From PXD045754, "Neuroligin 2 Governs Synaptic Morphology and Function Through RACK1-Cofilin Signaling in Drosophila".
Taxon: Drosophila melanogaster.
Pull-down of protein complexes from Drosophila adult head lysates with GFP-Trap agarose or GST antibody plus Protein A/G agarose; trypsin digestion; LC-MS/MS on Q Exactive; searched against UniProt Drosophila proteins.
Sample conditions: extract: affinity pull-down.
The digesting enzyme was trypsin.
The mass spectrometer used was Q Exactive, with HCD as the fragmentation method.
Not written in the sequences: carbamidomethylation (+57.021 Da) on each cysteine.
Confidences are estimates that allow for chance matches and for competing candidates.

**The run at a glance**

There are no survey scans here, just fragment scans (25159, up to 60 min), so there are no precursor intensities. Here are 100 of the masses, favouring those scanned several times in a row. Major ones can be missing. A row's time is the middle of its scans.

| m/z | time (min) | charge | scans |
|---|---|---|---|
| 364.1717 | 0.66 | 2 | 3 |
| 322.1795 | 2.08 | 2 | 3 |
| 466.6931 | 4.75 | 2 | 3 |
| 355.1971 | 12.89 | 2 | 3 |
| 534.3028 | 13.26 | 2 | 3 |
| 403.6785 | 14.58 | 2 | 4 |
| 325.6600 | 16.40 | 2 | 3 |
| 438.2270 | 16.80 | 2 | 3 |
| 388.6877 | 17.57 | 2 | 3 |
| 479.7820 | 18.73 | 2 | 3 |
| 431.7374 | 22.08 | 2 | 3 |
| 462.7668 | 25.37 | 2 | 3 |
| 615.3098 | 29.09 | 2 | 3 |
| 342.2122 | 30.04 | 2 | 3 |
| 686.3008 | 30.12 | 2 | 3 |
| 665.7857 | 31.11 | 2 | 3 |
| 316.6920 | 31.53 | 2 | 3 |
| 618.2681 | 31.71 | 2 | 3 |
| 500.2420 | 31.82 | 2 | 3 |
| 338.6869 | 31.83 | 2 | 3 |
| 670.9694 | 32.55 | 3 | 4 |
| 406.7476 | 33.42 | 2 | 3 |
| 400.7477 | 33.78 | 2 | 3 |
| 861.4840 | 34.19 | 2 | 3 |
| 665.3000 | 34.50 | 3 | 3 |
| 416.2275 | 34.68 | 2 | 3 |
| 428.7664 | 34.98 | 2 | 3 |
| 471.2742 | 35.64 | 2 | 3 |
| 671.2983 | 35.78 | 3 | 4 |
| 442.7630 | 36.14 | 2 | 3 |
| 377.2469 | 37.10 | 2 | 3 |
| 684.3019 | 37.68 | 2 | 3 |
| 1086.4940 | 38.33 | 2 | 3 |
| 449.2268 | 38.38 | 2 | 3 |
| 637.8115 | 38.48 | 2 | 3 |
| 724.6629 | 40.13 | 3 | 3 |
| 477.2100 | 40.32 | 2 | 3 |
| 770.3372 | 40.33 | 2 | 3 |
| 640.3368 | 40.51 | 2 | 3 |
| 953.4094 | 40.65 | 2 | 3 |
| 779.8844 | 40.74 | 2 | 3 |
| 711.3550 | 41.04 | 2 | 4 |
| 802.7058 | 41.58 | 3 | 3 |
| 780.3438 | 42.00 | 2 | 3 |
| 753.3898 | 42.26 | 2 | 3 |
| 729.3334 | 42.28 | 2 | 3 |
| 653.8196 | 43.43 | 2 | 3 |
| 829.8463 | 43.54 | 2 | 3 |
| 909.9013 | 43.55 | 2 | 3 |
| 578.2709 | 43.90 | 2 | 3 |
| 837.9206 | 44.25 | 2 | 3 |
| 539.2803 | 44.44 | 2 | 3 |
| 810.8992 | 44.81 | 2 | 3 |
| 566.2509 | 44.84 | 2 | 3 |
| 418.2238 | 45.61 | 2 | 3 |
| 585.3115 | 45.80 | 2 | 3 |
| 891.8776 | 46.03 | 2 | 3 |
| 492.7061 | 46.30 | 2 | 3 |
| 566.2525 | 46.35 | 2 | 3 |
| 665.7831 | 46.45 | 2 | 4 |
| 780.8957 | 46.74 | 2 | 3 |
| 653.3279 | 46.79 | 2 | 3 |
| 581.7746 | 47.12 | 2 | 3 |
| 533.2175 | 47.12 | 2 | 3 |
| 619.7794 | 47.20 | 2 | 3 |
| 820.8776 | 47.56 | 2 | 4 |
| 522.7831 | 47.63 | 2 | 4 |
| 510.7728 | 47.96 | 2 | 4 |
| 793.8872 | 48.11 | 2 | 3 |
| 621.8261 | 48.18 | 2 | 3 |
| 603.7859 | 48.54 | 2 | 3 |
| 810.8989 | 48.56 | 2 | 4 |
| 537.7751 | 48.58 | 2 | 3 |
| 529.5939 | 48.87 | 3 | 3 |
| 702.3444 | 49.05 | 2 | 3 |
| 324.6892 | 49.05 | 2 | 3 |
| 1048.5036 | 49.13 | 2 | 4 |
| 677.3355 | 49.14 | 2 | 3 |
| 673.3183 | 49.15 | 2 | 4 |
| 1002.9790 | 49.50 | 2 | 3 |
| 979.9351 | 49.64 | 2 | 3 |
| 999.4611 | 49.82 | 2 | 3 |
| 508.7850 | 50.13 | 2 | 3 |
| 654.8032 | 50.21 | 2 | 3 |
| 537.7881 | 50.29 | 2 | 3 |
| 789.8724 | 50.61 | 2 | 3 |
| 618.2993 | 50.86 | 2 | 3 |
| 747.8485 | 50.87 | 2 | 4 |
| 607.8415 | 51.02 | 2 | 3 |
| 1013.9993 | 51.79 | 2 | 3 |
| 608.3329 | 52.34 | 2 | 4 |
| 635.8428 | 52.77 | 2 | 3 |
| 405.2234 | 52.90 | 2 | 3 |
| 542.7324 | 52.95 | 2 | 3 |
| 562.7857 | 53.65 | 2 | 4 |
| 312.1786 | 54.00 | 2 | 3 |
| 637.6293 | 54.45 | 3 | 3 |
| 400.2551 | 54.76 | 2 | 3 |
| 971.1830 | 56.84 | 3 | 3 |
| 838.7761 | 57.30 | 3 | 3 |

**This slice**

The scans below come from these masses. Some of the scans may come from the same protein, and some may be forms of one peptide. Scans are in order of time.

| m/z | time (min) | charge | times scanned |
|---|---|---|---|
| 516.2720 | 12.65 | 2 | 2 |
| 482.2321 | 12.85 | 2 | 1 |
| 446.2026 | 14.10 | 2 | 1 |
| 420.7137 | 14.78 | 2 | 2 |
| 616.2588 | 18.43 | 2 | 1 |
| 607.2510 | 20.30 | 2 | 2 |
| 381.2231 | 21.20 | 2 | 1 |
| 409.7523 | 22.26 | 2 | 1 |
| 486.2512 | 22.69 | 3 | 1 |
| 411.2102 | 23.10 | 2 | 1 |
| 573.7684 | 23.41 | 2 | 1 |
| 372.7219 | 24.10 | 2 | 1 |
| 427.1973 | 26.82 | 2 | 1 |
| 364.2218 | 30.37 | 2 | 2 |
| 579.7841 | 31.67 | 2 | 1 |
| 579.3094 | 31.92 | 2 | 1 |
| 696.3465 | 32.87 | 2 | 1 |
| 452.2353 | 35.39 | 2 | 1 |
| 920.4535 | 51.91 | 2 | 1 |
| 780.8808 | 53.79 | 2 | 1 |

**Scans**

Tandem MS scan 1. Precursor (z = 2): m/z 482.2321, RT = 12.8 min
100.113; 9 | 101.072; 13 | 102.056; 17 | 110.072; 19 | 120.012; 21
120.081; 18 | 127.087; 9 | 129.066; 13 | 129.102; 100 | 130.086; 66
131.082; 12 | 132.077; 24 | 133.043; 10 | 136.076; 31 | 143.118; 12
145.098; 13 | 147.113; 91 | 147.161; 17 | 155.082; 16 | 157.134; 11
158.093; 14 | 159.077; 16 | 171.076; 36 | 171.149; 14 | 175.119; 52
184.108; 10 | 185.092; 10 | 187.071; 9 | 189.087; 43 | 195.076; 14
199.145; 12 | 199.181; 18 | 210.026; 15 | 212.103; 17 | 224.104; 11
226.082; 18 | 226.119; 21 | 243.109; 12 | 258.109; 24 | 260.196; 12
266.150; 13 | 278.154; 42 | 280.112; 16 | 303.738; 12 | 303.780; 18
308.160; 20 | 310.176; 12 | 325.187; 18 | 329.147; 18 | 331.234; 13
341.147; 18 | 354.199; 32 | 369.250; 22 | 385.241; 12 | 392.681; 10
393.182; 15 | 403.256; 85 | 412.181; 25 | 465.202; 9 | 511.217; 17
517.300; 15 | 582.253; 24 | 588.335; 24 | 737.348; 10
Labelled peaks:
* 147.113 = y(1)
* 278.154 = y(2)
* 393.182 = y(3)
* 243.109 = b(2)
* 129.102 = y(1)-H2O
* 130.086 = y(1)-NH3
* 226.082 = b(2)-NH3
* 101.072 = Q immonium
Assignment: NQQVTN(deam)MK 95%
Protein: Hsc70Cb, isoform G (Hsp110, M9MSL3)

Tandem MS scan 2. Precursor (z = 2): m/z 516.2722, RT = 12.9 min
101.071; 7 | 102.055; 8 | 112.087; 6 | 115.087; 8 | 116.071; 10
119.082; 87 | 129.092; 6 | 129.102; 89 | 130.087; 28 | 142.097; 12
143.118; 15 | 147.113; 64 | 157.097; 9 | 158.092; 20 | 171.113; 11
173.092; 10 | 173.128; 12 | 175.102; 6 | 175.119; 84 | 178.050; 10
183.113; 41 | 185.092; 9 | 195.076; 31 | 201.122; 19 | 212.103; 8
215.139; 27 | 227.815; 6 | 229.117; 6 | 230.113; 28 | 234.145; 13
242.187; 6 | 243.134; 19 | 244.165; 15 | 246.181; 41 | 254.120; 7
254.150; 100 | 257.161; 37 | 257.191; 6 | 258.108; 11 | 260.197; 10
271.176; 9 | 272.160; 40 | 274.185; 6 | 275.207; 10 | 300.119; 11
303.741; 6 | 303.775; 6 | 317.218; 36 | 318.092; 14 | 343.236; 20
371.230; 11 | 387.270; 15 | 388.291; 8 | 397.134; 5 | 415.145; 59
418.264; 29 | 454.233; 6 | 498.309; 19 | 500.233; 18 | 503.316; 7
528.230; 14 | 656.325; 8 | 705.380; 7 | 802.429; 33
Labelled peaks:
* 147.113 = y(1)
* 275.207 = y(2)
* 388.291 = y(3)
* 503.316 = y(4)
* 705.380 = y(6)
* 802.429 = y(7)
* 230.113 = b(2)
* 129.102 = y(1)-H2O
* 130.087 = y(1)-NH3
* 212.103 = b(2)-H2O
* 101.071 = Q immonium
Assignment: TQPSDDLKK 90%
Protein: Superoxide dismutase [Mn], mitochondrial (Sod2, Q00637)

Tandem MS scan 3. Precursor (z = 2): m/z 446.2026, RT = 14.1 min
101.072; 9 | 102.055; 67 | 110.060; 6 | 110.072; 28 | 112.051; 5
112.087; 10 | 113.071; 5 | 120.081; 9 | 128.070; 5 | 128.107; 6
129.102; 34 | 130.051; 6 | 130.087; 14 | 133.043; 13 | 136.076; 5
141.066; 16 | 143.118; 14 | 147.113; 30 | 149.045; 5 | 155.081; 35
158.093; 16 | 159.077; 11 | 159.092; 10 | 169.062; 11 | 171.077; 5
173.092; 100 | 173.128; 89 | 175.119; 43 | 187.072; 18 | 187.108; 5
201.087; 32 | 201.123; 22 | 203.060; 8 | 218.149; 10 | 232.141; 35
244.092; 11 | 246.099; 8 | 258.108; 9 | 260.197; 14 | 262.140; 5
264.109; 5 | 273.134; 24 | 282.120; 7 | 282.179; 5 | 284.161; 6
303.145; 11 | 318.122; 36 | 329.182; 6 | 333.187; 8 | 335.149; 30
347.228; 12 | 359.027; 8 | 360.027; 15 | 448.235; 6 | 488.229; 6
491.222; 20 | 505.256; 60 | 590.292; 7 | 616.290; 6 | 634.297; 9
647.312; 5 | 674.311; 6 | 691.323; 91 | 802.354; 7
Labelled peaks:
* 175.119 = y(1)
* 335.149 = y(2)
* 448.235 = y(3)
* 505.256 = y(4)
* 634.297 = y(5)
* 691.323 = y(6)
* 201.087 = b(2)
* 258.108 = b(3)
* 158.093 = y(1)-NH3
* 318.122 = y(2)-NH3
* 488.229 = y(4)-NH3
* 616.290 = y(5)-H2O
* 802.354 = y(7)-H2O
* 173.092 = a(2)
* 244.092 = internal GEG
* 102.055 = E immonium
* 112.087 = R-NH3 immonium
* 133.043 = C(cam) immonium
Assignment: AEGEGICR 99%
Protein: trypsin (Dmel\CG9673, Q9VXC7)

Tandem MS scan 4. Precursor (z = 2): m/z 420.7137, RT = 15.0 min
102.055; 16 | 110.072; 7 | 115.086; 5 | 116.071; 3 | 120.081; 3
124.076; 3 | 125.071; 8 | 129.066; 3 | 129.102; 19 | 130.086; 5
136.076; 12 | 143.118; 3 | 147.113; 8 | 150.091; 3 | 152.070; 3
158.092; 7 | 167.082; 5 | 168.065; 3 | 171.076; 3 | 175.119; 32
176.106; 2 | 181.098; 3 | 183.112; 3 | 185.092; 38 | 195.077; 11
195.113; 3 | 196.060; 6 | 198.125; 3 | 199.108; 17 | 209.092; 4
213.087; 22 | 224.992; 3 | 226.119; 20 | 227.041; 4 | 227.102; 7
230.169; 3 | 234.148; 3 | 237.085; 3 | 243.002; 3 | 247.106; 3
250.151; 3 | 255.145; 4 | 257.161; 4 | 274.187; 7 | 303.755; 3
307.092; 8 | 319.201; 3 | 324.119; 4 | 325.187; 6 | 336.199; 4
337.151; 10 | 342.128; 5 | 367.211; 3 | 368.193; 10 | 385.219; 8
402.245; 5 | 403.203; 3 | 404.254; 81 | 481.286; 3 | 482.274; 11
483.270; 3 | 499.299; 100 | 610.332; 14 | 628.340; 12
Labelled peaks:
* 175.119 = y(1)
* 274.187 = y(2)
* 402.245 = y(3)
* 499.299 = y(4)
* 250.151 = y(4) 2+
* 628.340 = y(5)
* 213.087 = b(2)
* 342.128 = b(3)
* 158.092 = y(1)-NH3
* 257.161 = y(2)-NH3
* 385.219 = y(3)-NH3
* 481.286 = y(4)-H2O
* 482.274 = y(4)-NH3
* 610.332 = y(5)-H2O
* 195.077 = b(2)-H2O
* 324.119 = b(3)-H2O
* 185.092 = a(2)
* 198.125 = internal PQ-CO
* 199.108 = internal PE-CO
* 209.092 = internal PE-H2O
* 226.119 = internal PQ
* 227.102 = internal PE
* 325.187 = internal PQV
* 102.055 = E immonium
Assignment: DPEPQVR 99%
Protein: Cullin-associated NEDD8-dissociated protein 1 (Cand1, Q9VKY2)

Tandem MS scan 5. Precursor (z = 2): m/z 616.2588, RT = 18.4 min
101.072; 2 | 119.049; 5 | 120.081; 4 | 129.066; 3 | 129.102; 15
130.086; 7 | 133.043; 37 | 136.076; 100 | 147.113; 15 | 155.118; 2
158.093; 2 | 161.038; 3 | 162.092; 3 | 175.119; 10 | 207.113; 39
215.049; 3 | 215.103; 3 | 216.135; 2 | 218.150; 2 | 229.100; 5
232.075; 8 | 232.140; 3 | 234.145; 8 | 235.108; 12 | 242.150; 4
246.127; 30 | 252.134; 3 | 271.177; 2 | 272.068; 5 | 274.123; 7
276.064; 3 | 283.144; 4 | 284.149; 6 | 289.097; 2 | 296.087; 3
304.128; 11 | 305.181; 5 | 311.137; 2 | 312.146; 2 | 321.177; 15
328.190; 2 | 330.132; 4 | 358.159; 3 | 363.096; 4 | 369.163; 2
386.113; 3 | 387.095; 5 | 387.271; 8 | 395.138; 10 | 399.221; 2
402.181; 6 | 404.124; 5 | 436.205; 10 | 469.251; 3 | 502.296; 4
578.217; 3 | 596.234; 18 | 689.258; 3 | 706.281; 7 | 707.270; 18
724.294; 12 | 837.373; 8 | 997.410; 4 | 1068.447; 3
Labelled peaks:
* 147.113 = y(1)
* 234.145 = y(2)
* 321.177 = y(3)
* 436.205 = y(4)
* 596.234 = y(5)
* 724.294 = y(6)
* 837.373 = y(7)
* 997.410 = y(8)
* 1068.447 = y(9)
* 235.108 = b(2)
* 395.138 = b(3)
* 129.102 = y(1)-H2O
* 130.086 = y(1)-NH3
* 216.135 = y(2)-H2O
* 706.281 = y(6)-H2O
* 707.270 = y(6)-NH3
* 207.113 = a(2)
* 232.075 = internal AC
* 242.150 = internal IQ
* 246.127 = internal CI-CO
* 274.123 = internal CI
* 276.064 = internal CD
* 289.097 = internal QC
* 363.096 = internal CDS
* 402.181 = internal CIQ
* 404.124 = internal QCD
* 101.072 = Q immonium
* 133.043 = C(cam) immonium
* 136.076 = Y immonium
Assignment: YACIQCDSSK 99%
Protein: DUF753 domain-containing protein (CT14230, Q9W2C5)

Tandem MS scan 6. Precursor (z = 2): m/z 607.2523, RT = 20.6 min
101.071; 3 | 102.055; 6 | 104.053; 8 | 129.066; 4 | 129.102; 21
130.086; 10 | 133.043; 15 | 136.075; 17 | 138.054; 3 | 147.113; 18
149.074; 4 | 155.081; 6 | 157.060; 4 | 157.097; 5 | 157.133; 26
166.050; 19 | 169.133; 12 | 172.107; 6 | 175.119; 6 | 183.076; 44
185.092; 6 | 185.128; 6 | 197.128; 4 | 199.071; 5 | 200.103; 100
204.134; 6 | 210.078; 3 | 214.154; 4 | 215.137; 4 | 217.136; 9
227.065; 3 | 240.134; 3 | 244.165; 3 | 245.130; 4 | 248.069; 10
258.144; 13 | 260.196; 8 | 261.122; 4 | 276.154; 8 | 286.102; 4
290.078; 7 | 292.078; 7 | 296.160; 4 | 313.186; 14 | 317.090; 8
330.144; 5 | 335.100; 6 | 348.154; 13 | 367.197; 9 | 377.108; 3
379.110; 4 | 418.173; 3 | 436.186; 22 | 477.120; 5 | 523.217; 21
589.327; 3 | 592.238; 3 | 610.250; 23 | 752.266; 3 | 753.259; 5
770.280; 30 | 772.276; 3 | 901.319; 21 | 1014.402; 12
Labelled peaks:
* 147.113 = y(1)
* 276.154 = y(2)
* 436.186 = y(3)
* 523.217 = y(4)
* 610.250 = y(5)
* 770.280 = y(6)
* 901.319 = y(7)
* 1014.402 = y(8)
* 200.103 = b(2)
* 313.186 = b(3)
* 129.102 = y(1)-H2O
* 130.086 = y(1)-NH3
* 258.144 = y(2)-H2O
* 418.173 = y(3)-H2O
* 592.238 = y(5)-H2O
* 752.266 = y(6)-H2O
* 753.259 = y(6)-NH3
* 183.076 = b(2)-NH3
* 296.160 = b(3)-NH3
* 172.107 = a(2)
* 217.136 = internal LM-CO
* 245.130 = internal LM
* 248.069 = internal CS
* 290.078 = internal CE
* 292.078 = internal MC
* 317.090 = internal CSS-H2O
* 335.100 = internal CSS
* 379.110 = internal MCS
* 101.071 = Q immonium
* 102.055 = E immonium
* 104.053 = M immonium
* 133.043 = C(cam) immonium
Assignment: AQLMCSSCEK 99%
Protein: Selenoprotein F (CG7484, C0MK69)

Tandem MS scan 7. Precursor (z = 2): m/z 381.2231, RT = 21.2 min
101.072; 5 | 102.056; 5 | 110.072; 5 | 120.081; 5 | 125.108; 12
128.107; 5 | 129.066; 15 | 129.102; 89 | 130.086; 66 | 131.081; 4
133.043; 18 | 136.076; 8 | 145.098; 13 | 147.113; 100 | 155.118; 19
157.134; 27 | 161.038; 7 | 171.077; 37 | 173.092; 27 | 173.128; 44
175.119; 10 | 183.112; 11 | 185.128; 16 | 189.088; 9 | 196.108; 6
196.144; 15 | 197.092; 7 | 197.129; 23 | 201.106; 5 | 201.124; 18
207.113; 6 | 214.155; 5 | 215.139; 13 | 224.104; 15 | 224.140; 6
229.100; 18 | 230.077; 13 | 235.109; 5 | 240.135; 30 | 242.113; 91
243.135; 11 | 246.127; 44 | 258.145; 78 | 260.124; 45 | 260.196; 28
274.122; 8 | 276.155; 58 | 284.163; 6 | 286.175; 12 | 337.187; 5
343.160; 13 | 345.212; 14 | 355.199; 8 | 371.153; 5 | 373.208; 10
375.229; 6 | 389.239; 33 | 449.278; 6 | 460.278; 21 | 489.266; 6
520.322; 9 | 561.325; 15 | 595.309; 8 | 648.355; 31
Labelled peaks:
* 147.113 = y(1)
* 276.155 = y(2)
* 389.239 = y(3)
* 460.278 = y(4)
* 561.325 = y(5)
* 648.355 = y(6)
* 201.124 = b(2)
* 373.208 = b(4)
* 129.102 = y(1)-H2O
* 130.086 = y(1)-NH3
* 258.145 = y(2)-H2O
* 183.112 = b(2)-H2O
* 284.163 = b(3)-H2O
* 355.199 = b(4)-H2O
* 173.128 = a(2)
* 345.212 = a(4)
* 242.113 = internal STA-H2O
* 260.124 = internal STA
* 286.175 = internal TAI
* 102.056 = E immonium
Assignment: LSTAIEK 99%
Protein: Cullin-associated NEDD8-dissociated protein 1 (Cand1, Q9VKY2)

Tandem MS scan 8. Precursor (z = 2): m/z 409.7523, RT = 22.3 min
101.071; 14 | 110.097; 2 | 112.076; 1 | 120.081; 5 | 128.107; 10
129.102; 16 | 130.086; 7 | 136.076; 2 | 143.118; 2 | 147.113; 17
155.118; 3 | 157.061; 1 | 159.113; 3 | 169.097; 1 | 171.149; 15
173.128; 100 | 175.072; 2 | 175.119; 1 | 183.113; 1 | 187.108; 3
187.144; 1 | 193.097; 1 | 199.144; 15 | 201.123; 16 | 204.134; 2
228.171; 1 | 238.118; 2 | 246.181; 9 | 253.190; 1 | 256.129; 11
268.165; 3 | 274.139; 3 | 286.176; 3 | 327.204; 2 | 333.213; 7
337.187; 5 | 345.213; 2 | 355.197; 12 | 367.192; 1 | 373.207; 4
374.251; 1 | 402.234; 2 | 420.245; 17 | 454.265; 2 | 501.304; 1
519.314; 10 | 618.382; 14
Labelled peaks:
* 147.113 = y(1)
* 246.181 = y(2)
* 333.213 = y(3)
* 420.245 = y(4)
* 519.314 = y(5)
* 618.382 = y(6)
* 201.123 = b(2)
* 129.102 = y(1)-H2O
* 130.086 = y(1)-NH3
* 228.171 = y(2)-H2O
* 402.234 = y(4)-H2O
* 501.304 = y(5)-H2O
* 183.113 = b(2)-H2O
* 173.128 = a(2)
* 157.061 = internal SS-H2O
* 159.113 = internal VS-CO
* 169.097 = internal VS-H2O
* 171.149 = internal VV-CO
* 175.072 = internal SS
* 187.108 = internal VS
* 199.144 = internal VV
* 256.129 = internal VSS-H2O
* 268.165 = internal VVS-H2O
* 274.139 = internal VSS
* 286.176 = internal VVS
* 373.207 = internal VVSS
Assignment: TVVVSSVK 99%
Protein: Cullin-associated NEDD8-dissociated protein 1 (Cand1, Q9VKY2)

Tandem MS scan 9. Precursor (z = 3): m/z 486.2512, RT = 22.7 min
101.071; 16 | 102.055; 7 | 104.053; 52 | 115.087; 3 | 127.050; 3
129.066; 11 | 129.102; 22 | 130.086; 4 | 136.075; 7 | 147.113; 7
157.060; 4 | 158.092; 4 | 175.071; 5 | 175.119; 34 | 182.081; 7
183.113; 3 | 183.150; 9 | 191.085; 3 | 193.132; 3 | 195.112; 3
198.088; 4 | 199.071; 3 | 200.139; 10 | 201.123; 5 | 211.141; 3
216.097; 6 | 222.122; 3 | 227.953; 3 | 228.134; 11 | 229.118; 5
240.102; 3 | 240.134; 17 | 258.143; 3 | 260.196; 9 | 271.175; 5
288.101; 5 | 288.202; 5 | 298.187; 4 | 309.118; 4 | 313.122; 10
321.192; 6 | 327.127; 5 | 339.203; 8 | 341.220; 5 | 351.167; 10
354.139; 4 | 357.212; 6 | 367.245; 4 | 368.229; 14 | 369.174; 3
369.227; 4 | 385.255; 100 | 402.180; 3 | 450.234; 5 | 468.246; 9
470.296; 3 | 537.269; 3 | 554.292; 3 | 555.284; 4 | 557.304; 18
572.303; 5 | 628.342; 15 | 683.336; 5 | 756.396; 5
Labelled peaks:
* 175.119 = y(1)
* 288.202 = y(2)
* 385.255 = y(3)
* 193.132 = y(3) 2+
* 557.304 = y(5)
* 628.342 = y(6)
* 756.396 = y(7)
* 258.143 = b(2)
* 357.212 = b(3)
* 158.092 = y(1)-NH3
* 271.175 = y(2)-NH3
* 367.245 = y(3)-H2O
* 368.229 = y(3)-NH3
* 240.134 = b(2)-H2O
* 339.203 = b(3)-H2O
* 468.246 = b(4)-H2O
* 555.284 = b(5)-H2O
* 683.336 = b(6)-H2O
* 102.055 = a(1)
* 129.066 = internal AG
* 198.088 = internal SQ-H2O
* 201.123 = internal VE-CO
* 216.097 = internal SQ
* 229.118 = internal VE
* 101.071 = Q immonium
Assignment: EKVESQQAGDPLR 99%
Protein: Caspase-8 (Dredd, Q8IRY7)

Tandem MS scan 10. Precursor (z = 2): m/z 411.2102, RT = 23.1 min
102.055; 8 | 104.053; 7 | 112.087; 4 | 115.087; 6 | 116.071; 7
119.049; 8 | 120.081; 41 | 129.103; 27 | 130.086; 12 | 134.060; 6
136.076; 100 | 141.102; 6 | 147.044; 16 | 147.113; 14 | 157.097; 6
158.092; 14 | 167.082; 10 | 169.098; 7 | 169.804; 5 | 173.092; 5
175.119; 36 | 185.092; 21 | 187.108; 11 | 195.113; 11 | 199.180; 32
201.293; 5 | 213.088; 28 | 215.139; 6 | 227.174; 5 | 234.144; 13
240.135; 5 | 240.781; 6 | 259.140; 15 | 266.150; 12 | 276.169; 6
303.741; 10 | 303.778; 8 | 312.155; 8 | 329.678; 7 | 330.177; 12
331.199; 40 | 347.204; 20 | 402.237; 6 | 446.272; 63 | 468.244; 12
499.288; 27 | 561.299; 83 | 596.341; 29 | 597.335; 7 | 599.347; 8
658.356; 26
Labelled peaks:
* 175.119 = y(1)
* 276.169 = y(2)
* 347.204 = y(3)
* 446.272 = y(4)
* 561.299 = y(5)
* 658.356 = y(6)
* 329.678 = y(6) 2+
* 158.092 = y(1)-NH3
* 259.140 = y(2)-NH3
* 330.177 = y(3)-NH3
* 173.092 = internal AT
* 185.092 = internal PD-CO
* 213.088 = internal PD
* 312.155 = internal PDV
* 112.087 = R-NH3 immonium
* 136.076 = Y immonium
Assignment: YPDVATR 99%
Protein: trypsin (Dmel\CG9673, Q9VXC7)

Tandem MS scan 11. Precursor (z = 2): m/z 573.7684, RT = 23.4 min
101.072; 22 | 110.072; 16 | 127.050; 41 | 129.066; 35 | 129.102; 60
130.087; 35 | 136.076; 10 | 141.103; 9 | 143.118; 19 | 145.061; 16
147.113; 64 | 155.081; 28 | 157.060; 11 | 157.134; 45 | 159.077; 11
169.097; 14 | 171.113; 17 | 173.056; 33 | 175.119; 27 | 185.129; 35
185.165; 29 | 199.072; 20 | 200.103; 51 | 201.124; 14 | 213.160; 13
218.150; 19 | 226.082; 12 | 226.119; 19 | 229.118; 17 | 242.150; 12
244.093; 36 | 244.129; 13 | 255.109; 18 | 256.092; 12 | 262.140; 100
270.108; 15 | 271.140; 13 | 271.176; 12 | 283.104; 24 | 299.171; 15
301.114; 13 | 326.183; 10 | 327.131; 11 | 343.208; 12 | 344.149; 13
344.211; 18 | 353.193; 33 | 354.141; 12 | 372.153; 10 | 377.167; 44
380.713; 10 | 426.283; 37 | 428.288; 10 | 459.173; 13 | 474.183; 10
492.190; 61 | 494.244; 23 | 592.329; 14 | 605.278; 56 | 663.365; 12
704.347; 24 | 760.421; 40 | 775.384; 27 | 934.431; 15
Labelled peaks:
* 147.113 = y(1)
* 262.140 = y(2)
* 377.167 = y(3)
* 492.190 = y(4)
* 605.278 = y(5)
* 704.347 = y(6)
* 775.384 = y(7)
* 173.056 = b(2)
* 244.093 = b(3)
* 301.114 = b(4)
* 372.153 = b(5)
* 129.102 = y(1)-H2O
* 130.087 = y(1)-NH3
* 244.129 = y(2)-H2O
* 474.183 = y(4)-H2O
* 226.082 = b(3)-H2O
* 283.104 = b(4)-H2O
* 354.141 = b(5)-H2O
* 145.061 = a(2)
* 200.103 = internal AGA
* 242.150 = internal AAV
* 271.140 = internal AGAA
* 299.171 = internal GAAV
* 344.149 = internal IDD
* 459.173 = internal IDDD
Assignment: GDAGAAVIDDDK 99%
Protein: trypsin (Dmel\CG9673, Q9VXC7)

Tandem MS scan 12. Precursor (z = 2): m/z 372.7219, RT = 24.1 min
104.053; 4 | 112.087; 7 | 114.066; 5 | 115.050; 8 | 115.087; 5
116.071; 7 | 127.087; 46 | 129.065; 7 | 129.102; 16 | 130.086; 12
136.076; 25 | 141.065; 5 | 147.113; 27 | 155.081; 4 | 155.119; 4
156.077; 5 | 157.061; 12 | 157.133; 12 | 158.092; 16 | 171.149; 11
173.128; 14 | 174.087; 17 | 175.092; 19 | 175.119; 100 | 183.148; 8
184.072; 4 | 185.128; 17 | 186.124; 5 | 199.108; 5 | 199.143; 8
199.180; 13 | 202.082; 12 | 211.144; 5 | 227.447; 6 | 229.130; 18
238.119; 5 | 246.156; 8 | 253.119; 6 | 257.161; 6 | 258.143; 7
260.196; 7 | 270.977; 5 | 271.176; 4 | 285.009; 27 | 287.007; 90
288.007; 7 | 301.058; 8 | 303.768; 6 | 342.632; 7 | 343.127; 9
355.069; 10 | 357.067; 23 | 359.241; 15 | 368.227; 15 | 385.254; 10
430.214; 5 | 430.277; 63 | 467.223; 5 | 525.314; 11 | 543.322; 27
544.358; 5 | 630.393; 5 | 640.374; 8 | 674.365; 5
Labelled peaks:
* 175.119 = y(1)
* 246.156 = y(2)
* 359.241 = y(3)
* 430.277 = y(4)
* 630.393 = y(6)
* 202.082 = b(2)
* 158.092 = y(1)-NH3
* 229.130 = y(2)-NH3
* 184.072 = b(2)-H2O
* 174.087 = a(2)
* 112.087 = R-NH3 immonium
Assignment: NSIAIAR 99%
Protein: Hsc70Cb, isoform G (Hsp110, M9MSL3)

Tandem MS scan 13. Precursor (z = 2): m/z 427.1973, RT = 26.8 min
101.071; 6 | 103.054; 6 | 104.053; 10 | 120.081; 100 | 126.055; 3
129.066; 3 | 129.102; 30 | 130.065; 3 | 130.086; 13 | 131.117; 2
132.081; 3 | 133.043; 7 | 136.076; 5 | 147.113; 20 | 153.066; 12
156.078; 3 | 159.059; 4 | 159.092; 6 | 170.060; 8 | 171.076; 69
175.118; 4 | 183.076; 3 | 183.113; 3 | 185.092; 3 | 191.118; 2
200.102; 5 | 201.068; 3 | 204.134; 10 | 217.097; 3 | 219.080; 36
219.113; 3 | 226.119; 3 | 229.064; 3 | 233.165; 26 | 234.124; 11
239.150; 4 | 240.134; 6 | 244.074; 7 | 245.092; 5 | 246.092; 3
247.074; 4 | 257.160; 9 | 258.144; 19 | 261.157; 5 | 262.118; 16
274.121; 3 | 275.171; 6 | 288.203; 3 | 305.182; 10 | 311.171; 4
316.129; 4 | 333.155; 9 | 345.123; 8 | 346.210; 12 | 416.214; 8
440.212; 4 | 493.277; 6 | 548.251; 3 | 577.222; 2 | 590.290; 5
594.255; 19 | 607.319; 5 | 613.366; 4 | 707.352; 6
Labelled peaks:
* 147.113 = y(1)
* 275.171 = y(2)
* 346.210 = y(3)
* 493.277 = y(4)
* 607.319 = y(5)
* 247.074 = b(2)
* 129.102 = y(1)-H2O
* 130.086 = y(1)-NH3
* 257.160 = y(2)-H2O
* 258.144 = y(2)-NH3
* 590.290 = y(5)-NH3
* 229.064 = b(2)-H2O
* 219.080 = a(2)
* 333.155 = internal NFA
* 101.071 = Q immonium
* 104.053 = M immonium
* 120.081 = F immonium
Assignment: DMNFAQK 99%
Protein: Caspase-8 (Dredd, Q8IRY7)

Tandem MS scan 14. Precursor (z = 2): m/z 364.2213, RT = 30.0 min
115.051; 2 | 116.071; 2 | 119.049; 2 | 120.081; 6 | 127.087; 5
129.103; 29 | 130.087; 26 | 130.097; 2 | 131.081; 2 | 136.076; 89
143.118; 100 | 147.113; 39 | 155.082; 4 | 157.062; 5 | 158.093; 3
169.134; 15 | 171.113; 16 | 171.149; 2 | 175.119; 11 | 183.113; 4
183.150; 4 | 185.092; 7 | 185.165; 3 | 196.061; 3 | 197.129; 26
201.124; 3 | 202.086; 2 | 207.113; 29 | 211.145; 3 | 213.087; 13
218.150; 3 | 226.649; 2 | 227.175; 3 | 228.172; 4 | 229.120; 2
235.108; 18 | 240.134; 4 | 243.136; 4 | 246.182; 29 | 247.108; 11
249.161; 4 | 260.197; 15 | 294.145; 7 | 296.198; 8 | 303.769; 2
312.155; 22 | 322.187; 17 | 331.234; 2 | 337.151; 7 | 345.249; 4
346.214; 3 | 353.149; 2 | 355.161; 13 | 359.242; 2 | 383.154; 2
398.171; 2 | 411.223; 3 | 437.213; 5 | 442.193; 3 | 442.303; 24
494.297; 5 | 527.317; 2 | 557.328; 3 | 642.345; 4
Labelled peaks:
* 147.113 = y(1)
* 246.182 = y(2)
* 345.249 = y(3)
* 442.303 = y(4)
* 557.328 = y(5)
* 171.113 = b(2)
* 129.103 = y(1)-H2O
* 130.087 = y(1)-NH3
* 228.172 = y(2)-H2O
* 143.118 = a(2)
* 296.198 = internal PVV
* 312.155 = internal DPV
* 411.223 = internal DPVV
Assignment: GLDPVVK 80% or anything else 20%
Protein: Selenoprotein F (CG7484, C0MK69), if the peptide is right

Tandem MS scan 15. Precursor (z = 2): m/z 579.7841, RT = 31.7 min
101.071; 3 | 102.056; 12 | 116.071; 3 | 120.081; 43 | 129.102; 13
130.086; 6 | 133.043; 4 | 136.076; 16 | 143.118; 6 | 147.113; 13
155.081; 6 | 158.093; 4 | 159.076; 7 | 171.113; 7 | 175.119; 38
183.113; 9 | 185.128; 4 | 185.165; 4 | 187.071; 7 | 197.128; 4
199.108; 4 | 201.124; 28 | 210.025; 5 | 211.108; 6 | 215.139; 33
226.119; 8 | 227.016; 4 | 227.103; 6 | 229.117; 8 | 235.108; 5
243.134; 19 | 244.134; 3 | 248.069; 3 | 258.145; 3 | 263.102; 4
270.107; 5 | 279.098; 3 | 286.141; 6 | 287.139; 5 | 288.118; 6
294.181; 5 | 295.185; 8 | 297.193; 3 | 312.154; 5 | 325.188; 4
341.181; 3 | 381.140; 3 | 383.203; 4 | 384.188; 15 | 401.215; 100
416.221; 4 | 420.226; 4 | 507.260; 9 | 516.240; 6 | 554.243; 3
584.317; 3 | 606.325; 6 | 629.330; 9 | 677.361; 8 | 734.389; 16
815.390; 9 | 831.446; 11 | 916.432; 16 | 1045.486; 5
Labelled peaks:
* 175.119 = y(1)
* 401.215 = y(3)
* 516.240 = y(4)
* 629.330 = y(5)
* 815.390 = y(7)
* 916.432 = y(8)
* 1045.486 = y(9)
* 243.134 = b(2)
* 158.093 = y(1)-NH3
* 287.139 = y(2)-NH3
* 383.203 = y(3)-H2O
* 384.188 = y(3)-NH3
* 215.139 = a(2)
* 159.076 = internal TG
* 187.071 = internal GE
* 199.108 = internal PE-CO
* 201.124 = internal LD-CO
* 227.103 = internal PE
* 229.117 = internal LD
* 270.107 = internal ETG-H2O
* 288.118 = internal ETG
* 102.056 = E immonium
Assignment: IETGELDPER 99%
Protein: small monomeric GTPase (Rab4-RB, B5RJE3)

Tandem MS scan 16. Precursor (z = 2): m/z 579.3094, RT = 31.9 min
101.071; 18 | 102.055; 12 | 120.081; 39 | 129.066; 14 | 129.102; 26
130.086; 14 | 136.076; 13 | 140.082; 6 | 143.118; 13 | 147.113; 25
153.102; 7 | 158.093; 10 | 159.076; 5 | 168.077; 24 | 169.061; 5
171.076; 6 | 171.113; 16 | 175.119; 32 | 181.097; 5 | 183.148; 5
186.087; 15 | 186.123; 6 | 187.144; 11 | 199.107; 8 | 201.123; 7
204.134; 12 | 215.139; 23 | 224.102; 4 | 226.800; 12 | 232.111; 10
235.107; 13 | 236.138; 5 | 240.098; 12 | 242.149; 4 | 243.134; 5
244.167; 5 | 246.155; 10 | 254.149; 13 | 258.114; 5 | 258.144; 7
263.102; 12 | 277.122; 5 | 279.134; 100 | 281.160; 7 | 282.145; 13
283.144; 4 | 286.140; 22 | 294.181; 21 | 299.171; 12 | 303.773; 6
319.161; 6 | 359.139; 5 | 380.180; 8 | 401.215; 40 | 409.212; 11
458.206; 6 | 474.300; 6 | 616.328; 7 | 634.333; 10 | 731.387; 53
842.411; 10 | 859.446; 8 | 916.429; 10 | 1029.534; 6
Labelled peaks:
* 175.119 = y(1)
* 474.300 = y(4)
* 634.333 = y(5)
* 731.387 = y(6)
* 859.446 = y(7)
* 186.087 = b(2)
* 299.171 = b(3)
* 616.328 = y(5)-H2O
* 842.411 = y(7)-NH3
* 168.077 = b(2)-H2O
* 169.061 = b(2)-NH3
* 281.160 = b(3)-H2O
* 282.145 = b(3)-NH3
* 101.071 = a(1)
* 158.093 = a(2)
* 359.139 = internal PCT
* 458.206 = internal PCTV
Assignment: QGIQPCTVVR 99%
Protein: Phosrestin-2 (Arr1, P15372)

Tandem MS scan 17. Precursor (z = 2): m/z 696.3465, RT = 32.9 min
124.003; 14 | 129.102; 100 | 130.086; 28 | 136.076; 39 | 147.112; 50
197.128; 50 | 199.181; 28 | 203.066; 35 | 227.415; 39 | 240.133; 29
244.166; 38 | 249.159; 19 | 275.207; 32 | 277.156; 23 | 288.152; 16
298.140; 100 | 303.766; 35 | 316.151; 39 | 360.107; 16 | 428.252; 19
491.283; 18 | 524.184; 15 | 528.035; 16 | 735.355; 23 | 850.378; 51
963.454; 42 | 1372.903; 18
Labelled peaks:
* 147.112 = y(1)
* 275.207 = y(2)
* 491.283 = y(4)
* 735.355 = y(6)
* 850.378 = y(7)
* 963.454 = y(8)
* 203.066 = b(2)
* 316.151 = b(3)
* 129.102 = y(1)-H2O
* 130.086 = y(1)-NH3
* 298.140 = b(3)-H2O
* 288.152 = a(3)
Assignment: DSIILDDESEKK 99%
Protein: Cullin-associated NEDD8-dissociated protein 1 (Cand1, Q9VKY2)

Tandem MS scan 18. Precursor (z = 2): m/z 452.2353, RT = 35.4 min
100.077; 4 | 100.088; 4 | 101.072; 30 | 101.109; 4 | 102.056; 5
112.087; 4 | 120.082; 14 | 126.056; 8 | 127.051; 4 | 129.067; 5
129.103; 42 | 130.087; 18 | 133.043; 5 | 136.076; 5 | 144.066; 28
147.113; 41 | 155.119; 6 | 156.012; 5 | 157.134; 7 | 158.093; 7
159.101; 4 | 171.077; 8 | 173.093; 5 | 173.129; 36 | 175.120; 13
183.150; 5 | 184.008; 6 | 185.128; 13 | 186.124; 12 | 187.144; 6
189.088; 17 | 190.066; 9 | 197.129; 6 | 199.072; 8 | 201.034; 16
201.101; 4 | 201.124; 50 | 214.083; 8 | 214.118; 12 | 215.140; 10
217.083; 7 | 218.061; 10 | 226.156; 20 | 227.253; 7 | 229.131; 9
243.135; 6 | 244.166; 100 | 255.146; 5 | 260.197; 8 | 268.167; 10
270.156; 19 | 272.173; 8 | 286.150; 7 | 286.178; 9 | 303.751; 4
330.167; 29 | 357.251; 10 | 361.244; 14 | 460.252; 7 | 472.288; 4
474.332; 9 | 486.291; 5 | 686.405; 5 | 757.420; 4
Labelled peaks:
* 147.113 = y(1)
* 244.166 = y(2)
* 357.251 = y(3)
* 486.291 = y(4)
* 686.405 = y(6)
* 218.061 = b(2)
* 129.103 = y(1)-H2O
* 130.087 = y(1)-NH3
* 226.156 = y(2)-H2O
* 190.066 = a(2)
* 330.167 = internal SLE
* 101.109 = K immonium
* 102.056 = E immonium
* 133.043 = C(cam) immonium
Assignment: GCSLEIPK 85% or anything else 15%
Protein: DUF753 domain-containing protein (CT14230, Q9W2C5)

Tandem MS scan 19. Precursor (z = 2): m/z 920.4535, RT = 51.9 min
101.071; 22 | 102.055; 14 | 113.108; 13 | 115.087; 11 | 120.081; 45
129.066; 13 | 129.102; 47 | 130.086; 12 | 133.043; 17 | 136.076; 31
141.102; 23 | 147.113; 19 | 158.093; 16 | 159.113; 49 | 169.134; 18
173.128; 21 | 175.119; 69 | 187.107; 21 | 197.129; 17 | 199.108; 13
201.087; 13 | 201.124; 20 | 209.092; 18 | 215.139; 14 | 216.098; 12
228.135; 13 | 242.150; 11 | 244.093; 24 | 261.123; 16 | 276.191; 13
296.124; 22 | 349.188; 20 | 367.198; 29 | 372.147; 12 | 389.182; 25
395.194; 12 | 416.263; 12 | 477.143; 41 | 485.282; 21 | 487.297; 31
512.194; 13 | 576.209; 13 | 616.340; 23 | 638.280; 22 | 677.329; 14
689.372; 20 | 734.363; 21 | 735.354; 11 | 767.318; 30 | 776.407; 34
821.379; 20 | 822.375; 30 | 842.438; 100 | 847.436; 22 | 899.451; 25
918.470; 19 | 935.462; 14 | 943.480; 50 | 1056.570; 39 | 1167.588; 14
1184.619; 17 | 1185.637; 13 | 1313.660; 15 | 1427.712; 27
Labelled peaks:
* 175.119 = y(1)
* 416.263 = y(3)
* 487.297 = y(4)
* 616.340 = y(5)
* 842.438 = y(7)
* 943.480 = y(8)
* 1056.570 = y(9)
* 1184.619 = y(10)
* 1313.660 = y(11)
* 1427.712 = y(12)
* 158.093 = y(1)-NH3
* 1167.588 = y(10)-NH3
* 847.436 = y(15)-NH3 2+
* 209.092 = b(2)-H2O
* 296.124 = b(3)-H2O
* 395.194 = b(4)-H2O
* 638.280 = b(6)-H2O
* 767.318 = b(7)-NH3
* 102.055 = a(1)
* 199.108 = a(2)
* 101.071 = Q immonium
Assignment: EPSVNEQLTPEEALQR 99%
Protein: Large ribosomal subunit protein mL41 (mRpL41, Q7JZM8)

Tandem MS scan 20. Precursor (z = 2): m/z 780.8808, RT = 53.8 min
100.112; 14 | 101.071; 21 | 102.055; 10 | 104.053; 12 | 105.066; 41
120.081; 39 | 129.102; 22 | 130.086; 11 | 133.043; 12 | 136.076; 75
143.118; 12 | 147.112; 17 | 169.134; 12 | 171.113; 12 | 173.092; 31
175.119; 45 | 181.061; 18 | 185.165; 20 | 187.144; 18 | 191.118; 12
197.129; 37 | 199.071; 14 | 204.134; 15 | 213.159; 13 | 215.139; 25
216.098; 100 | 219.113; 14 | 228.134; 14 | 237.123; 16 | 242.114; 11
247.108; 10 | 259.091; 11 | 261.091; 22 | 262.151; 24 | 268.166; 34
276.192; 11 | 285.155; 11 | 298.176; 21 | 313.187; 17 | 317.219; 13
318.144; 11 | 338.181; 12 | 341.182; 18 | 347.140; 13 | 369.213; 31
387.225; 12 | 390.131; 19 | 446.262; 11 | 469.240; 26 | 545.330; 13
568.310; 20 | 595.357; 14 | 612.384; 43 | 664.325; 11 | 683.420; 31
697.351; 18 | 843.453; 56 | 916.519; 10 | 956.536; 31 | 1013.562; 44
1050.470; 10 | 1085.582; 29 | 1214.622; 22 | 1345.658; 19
Labelled peaks:
* 175.119 = y(1)
* 612.384 = y(5)
* 683.420 = y(6)
* 843.453 = y(7)
* 956.536 = y(8)
* 1085.582 = y(9)
* 1214.622 = y(10)
* 1345.658 = y(11)
* 216.098 = b(2)
* 347.140 = b(3)
* 595.357 = y(5)-NH3
* 664.325 = y(11)-H2O 2+
* 199.071 = b(2)-NH3
* 268.166 = internal APV
* 390.131 = internal MEE
* 101.071 = Q immonium
* 102.055 = E immonium
* 104.053 = M immonium
* 133.043 = C(cam) immonium
Assignment: SQMEELCAPVLQR 99%
Protein: Hsc70Cb, isoform G (Hsp110, M9MSL3)

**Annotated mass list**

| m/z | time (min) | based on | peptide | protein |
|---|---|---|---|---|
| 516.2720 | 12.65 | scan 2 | TQPSDDLKK | Sod2 |
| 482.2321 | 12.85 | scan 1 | NQQVTN(deam)MK | Hsp110 |
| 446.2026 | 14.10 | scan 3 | AEGEGICR | trypsin (Q9VXC7) |
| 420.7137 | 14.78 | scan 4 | DPEPQVR | Cand1 |
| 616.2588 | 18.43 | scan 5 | YACIQCDSSK | DUF753 domain-containing protein (Q9W2C5) |
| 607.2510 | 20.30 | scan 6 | AQLMCSSCEK | Selenoprotein F (C0MK69) |
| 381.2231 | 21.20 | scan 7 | LSTAIEK | Cand1 |
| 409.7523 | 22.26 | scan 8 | TVVVSSVK | Cand1 |
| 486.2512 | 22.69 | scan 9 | EKVESQQAGDPLR | Dredd |
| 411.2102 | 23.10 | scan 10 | YPDVATR | trypsin (Q9VXC7) |
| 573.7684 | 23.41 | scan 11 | GDAGAAVIDDDK | trypsin (Q9VXC7) |
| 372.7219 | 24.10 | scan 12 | NSIAIAR | Hsp110 |
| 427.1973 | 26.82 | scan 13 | DMNFAQK | Dredd |
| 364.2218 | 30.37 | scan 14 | GLDPVVK (uncertain) | Selenoprotein F (C0MK69), if the peptide is right |
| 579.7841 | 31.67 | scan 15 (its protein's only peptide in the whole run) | IETGELDPER | Rab4-RB (rests on one peptide) |
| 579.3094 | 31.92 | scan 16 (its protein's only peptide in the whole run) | QGIQPCTVVR | Arr1 (rests on one peptide) |
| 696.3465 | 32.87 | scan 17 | DSIILDDESEKK | Cand1 |
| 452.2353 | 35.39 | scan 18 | GCSLEIPK | DUF753 domain-containing protein (Q9W2C5) |
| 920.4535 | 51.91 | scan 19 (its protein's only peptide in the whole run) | EPSVNEQLTPEEALQR | mRpL41 (rests on one peptide) |
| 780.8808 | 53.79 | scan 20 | SQMEELCAPVLQR | Hsp110 |

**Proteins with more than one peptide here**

- Scans 1, 12 and 20: 3 peptides of Hsc70Cb, isoform G (Hsp110, M9MSL3). These scans cover residues 54-61, 301-313 and 701-707 of its 836 residues.
- Scans 3, 10 and 11: 3 peptides of trypsin (Dmel\CG9673, Q9VXC7). These scans cover residues 206-225 and 242-248 of its 261 residues.
- Scans 4, 7, 8 and 17: 4 peptides of Cullin-associated NEDD8-dissociated protein 1 (Cand1, Q9VKY2). These scans cover residues 38-49, 137-143, 999-1006 and 1033-1039 of its 1248 residues.
- Scans 5 and 18: 2 peptides of DUF753 domain-containing protein (CT14230, Q9W2C5). These scans cover residues 69-76 and 104-113 of its 199 residues.
- Scans 9 and 13: 2 peptides of Caspase-8 (Dredd, Q8IRY7). These scans cover residues 24-30 and 147-159 of its 494 residues.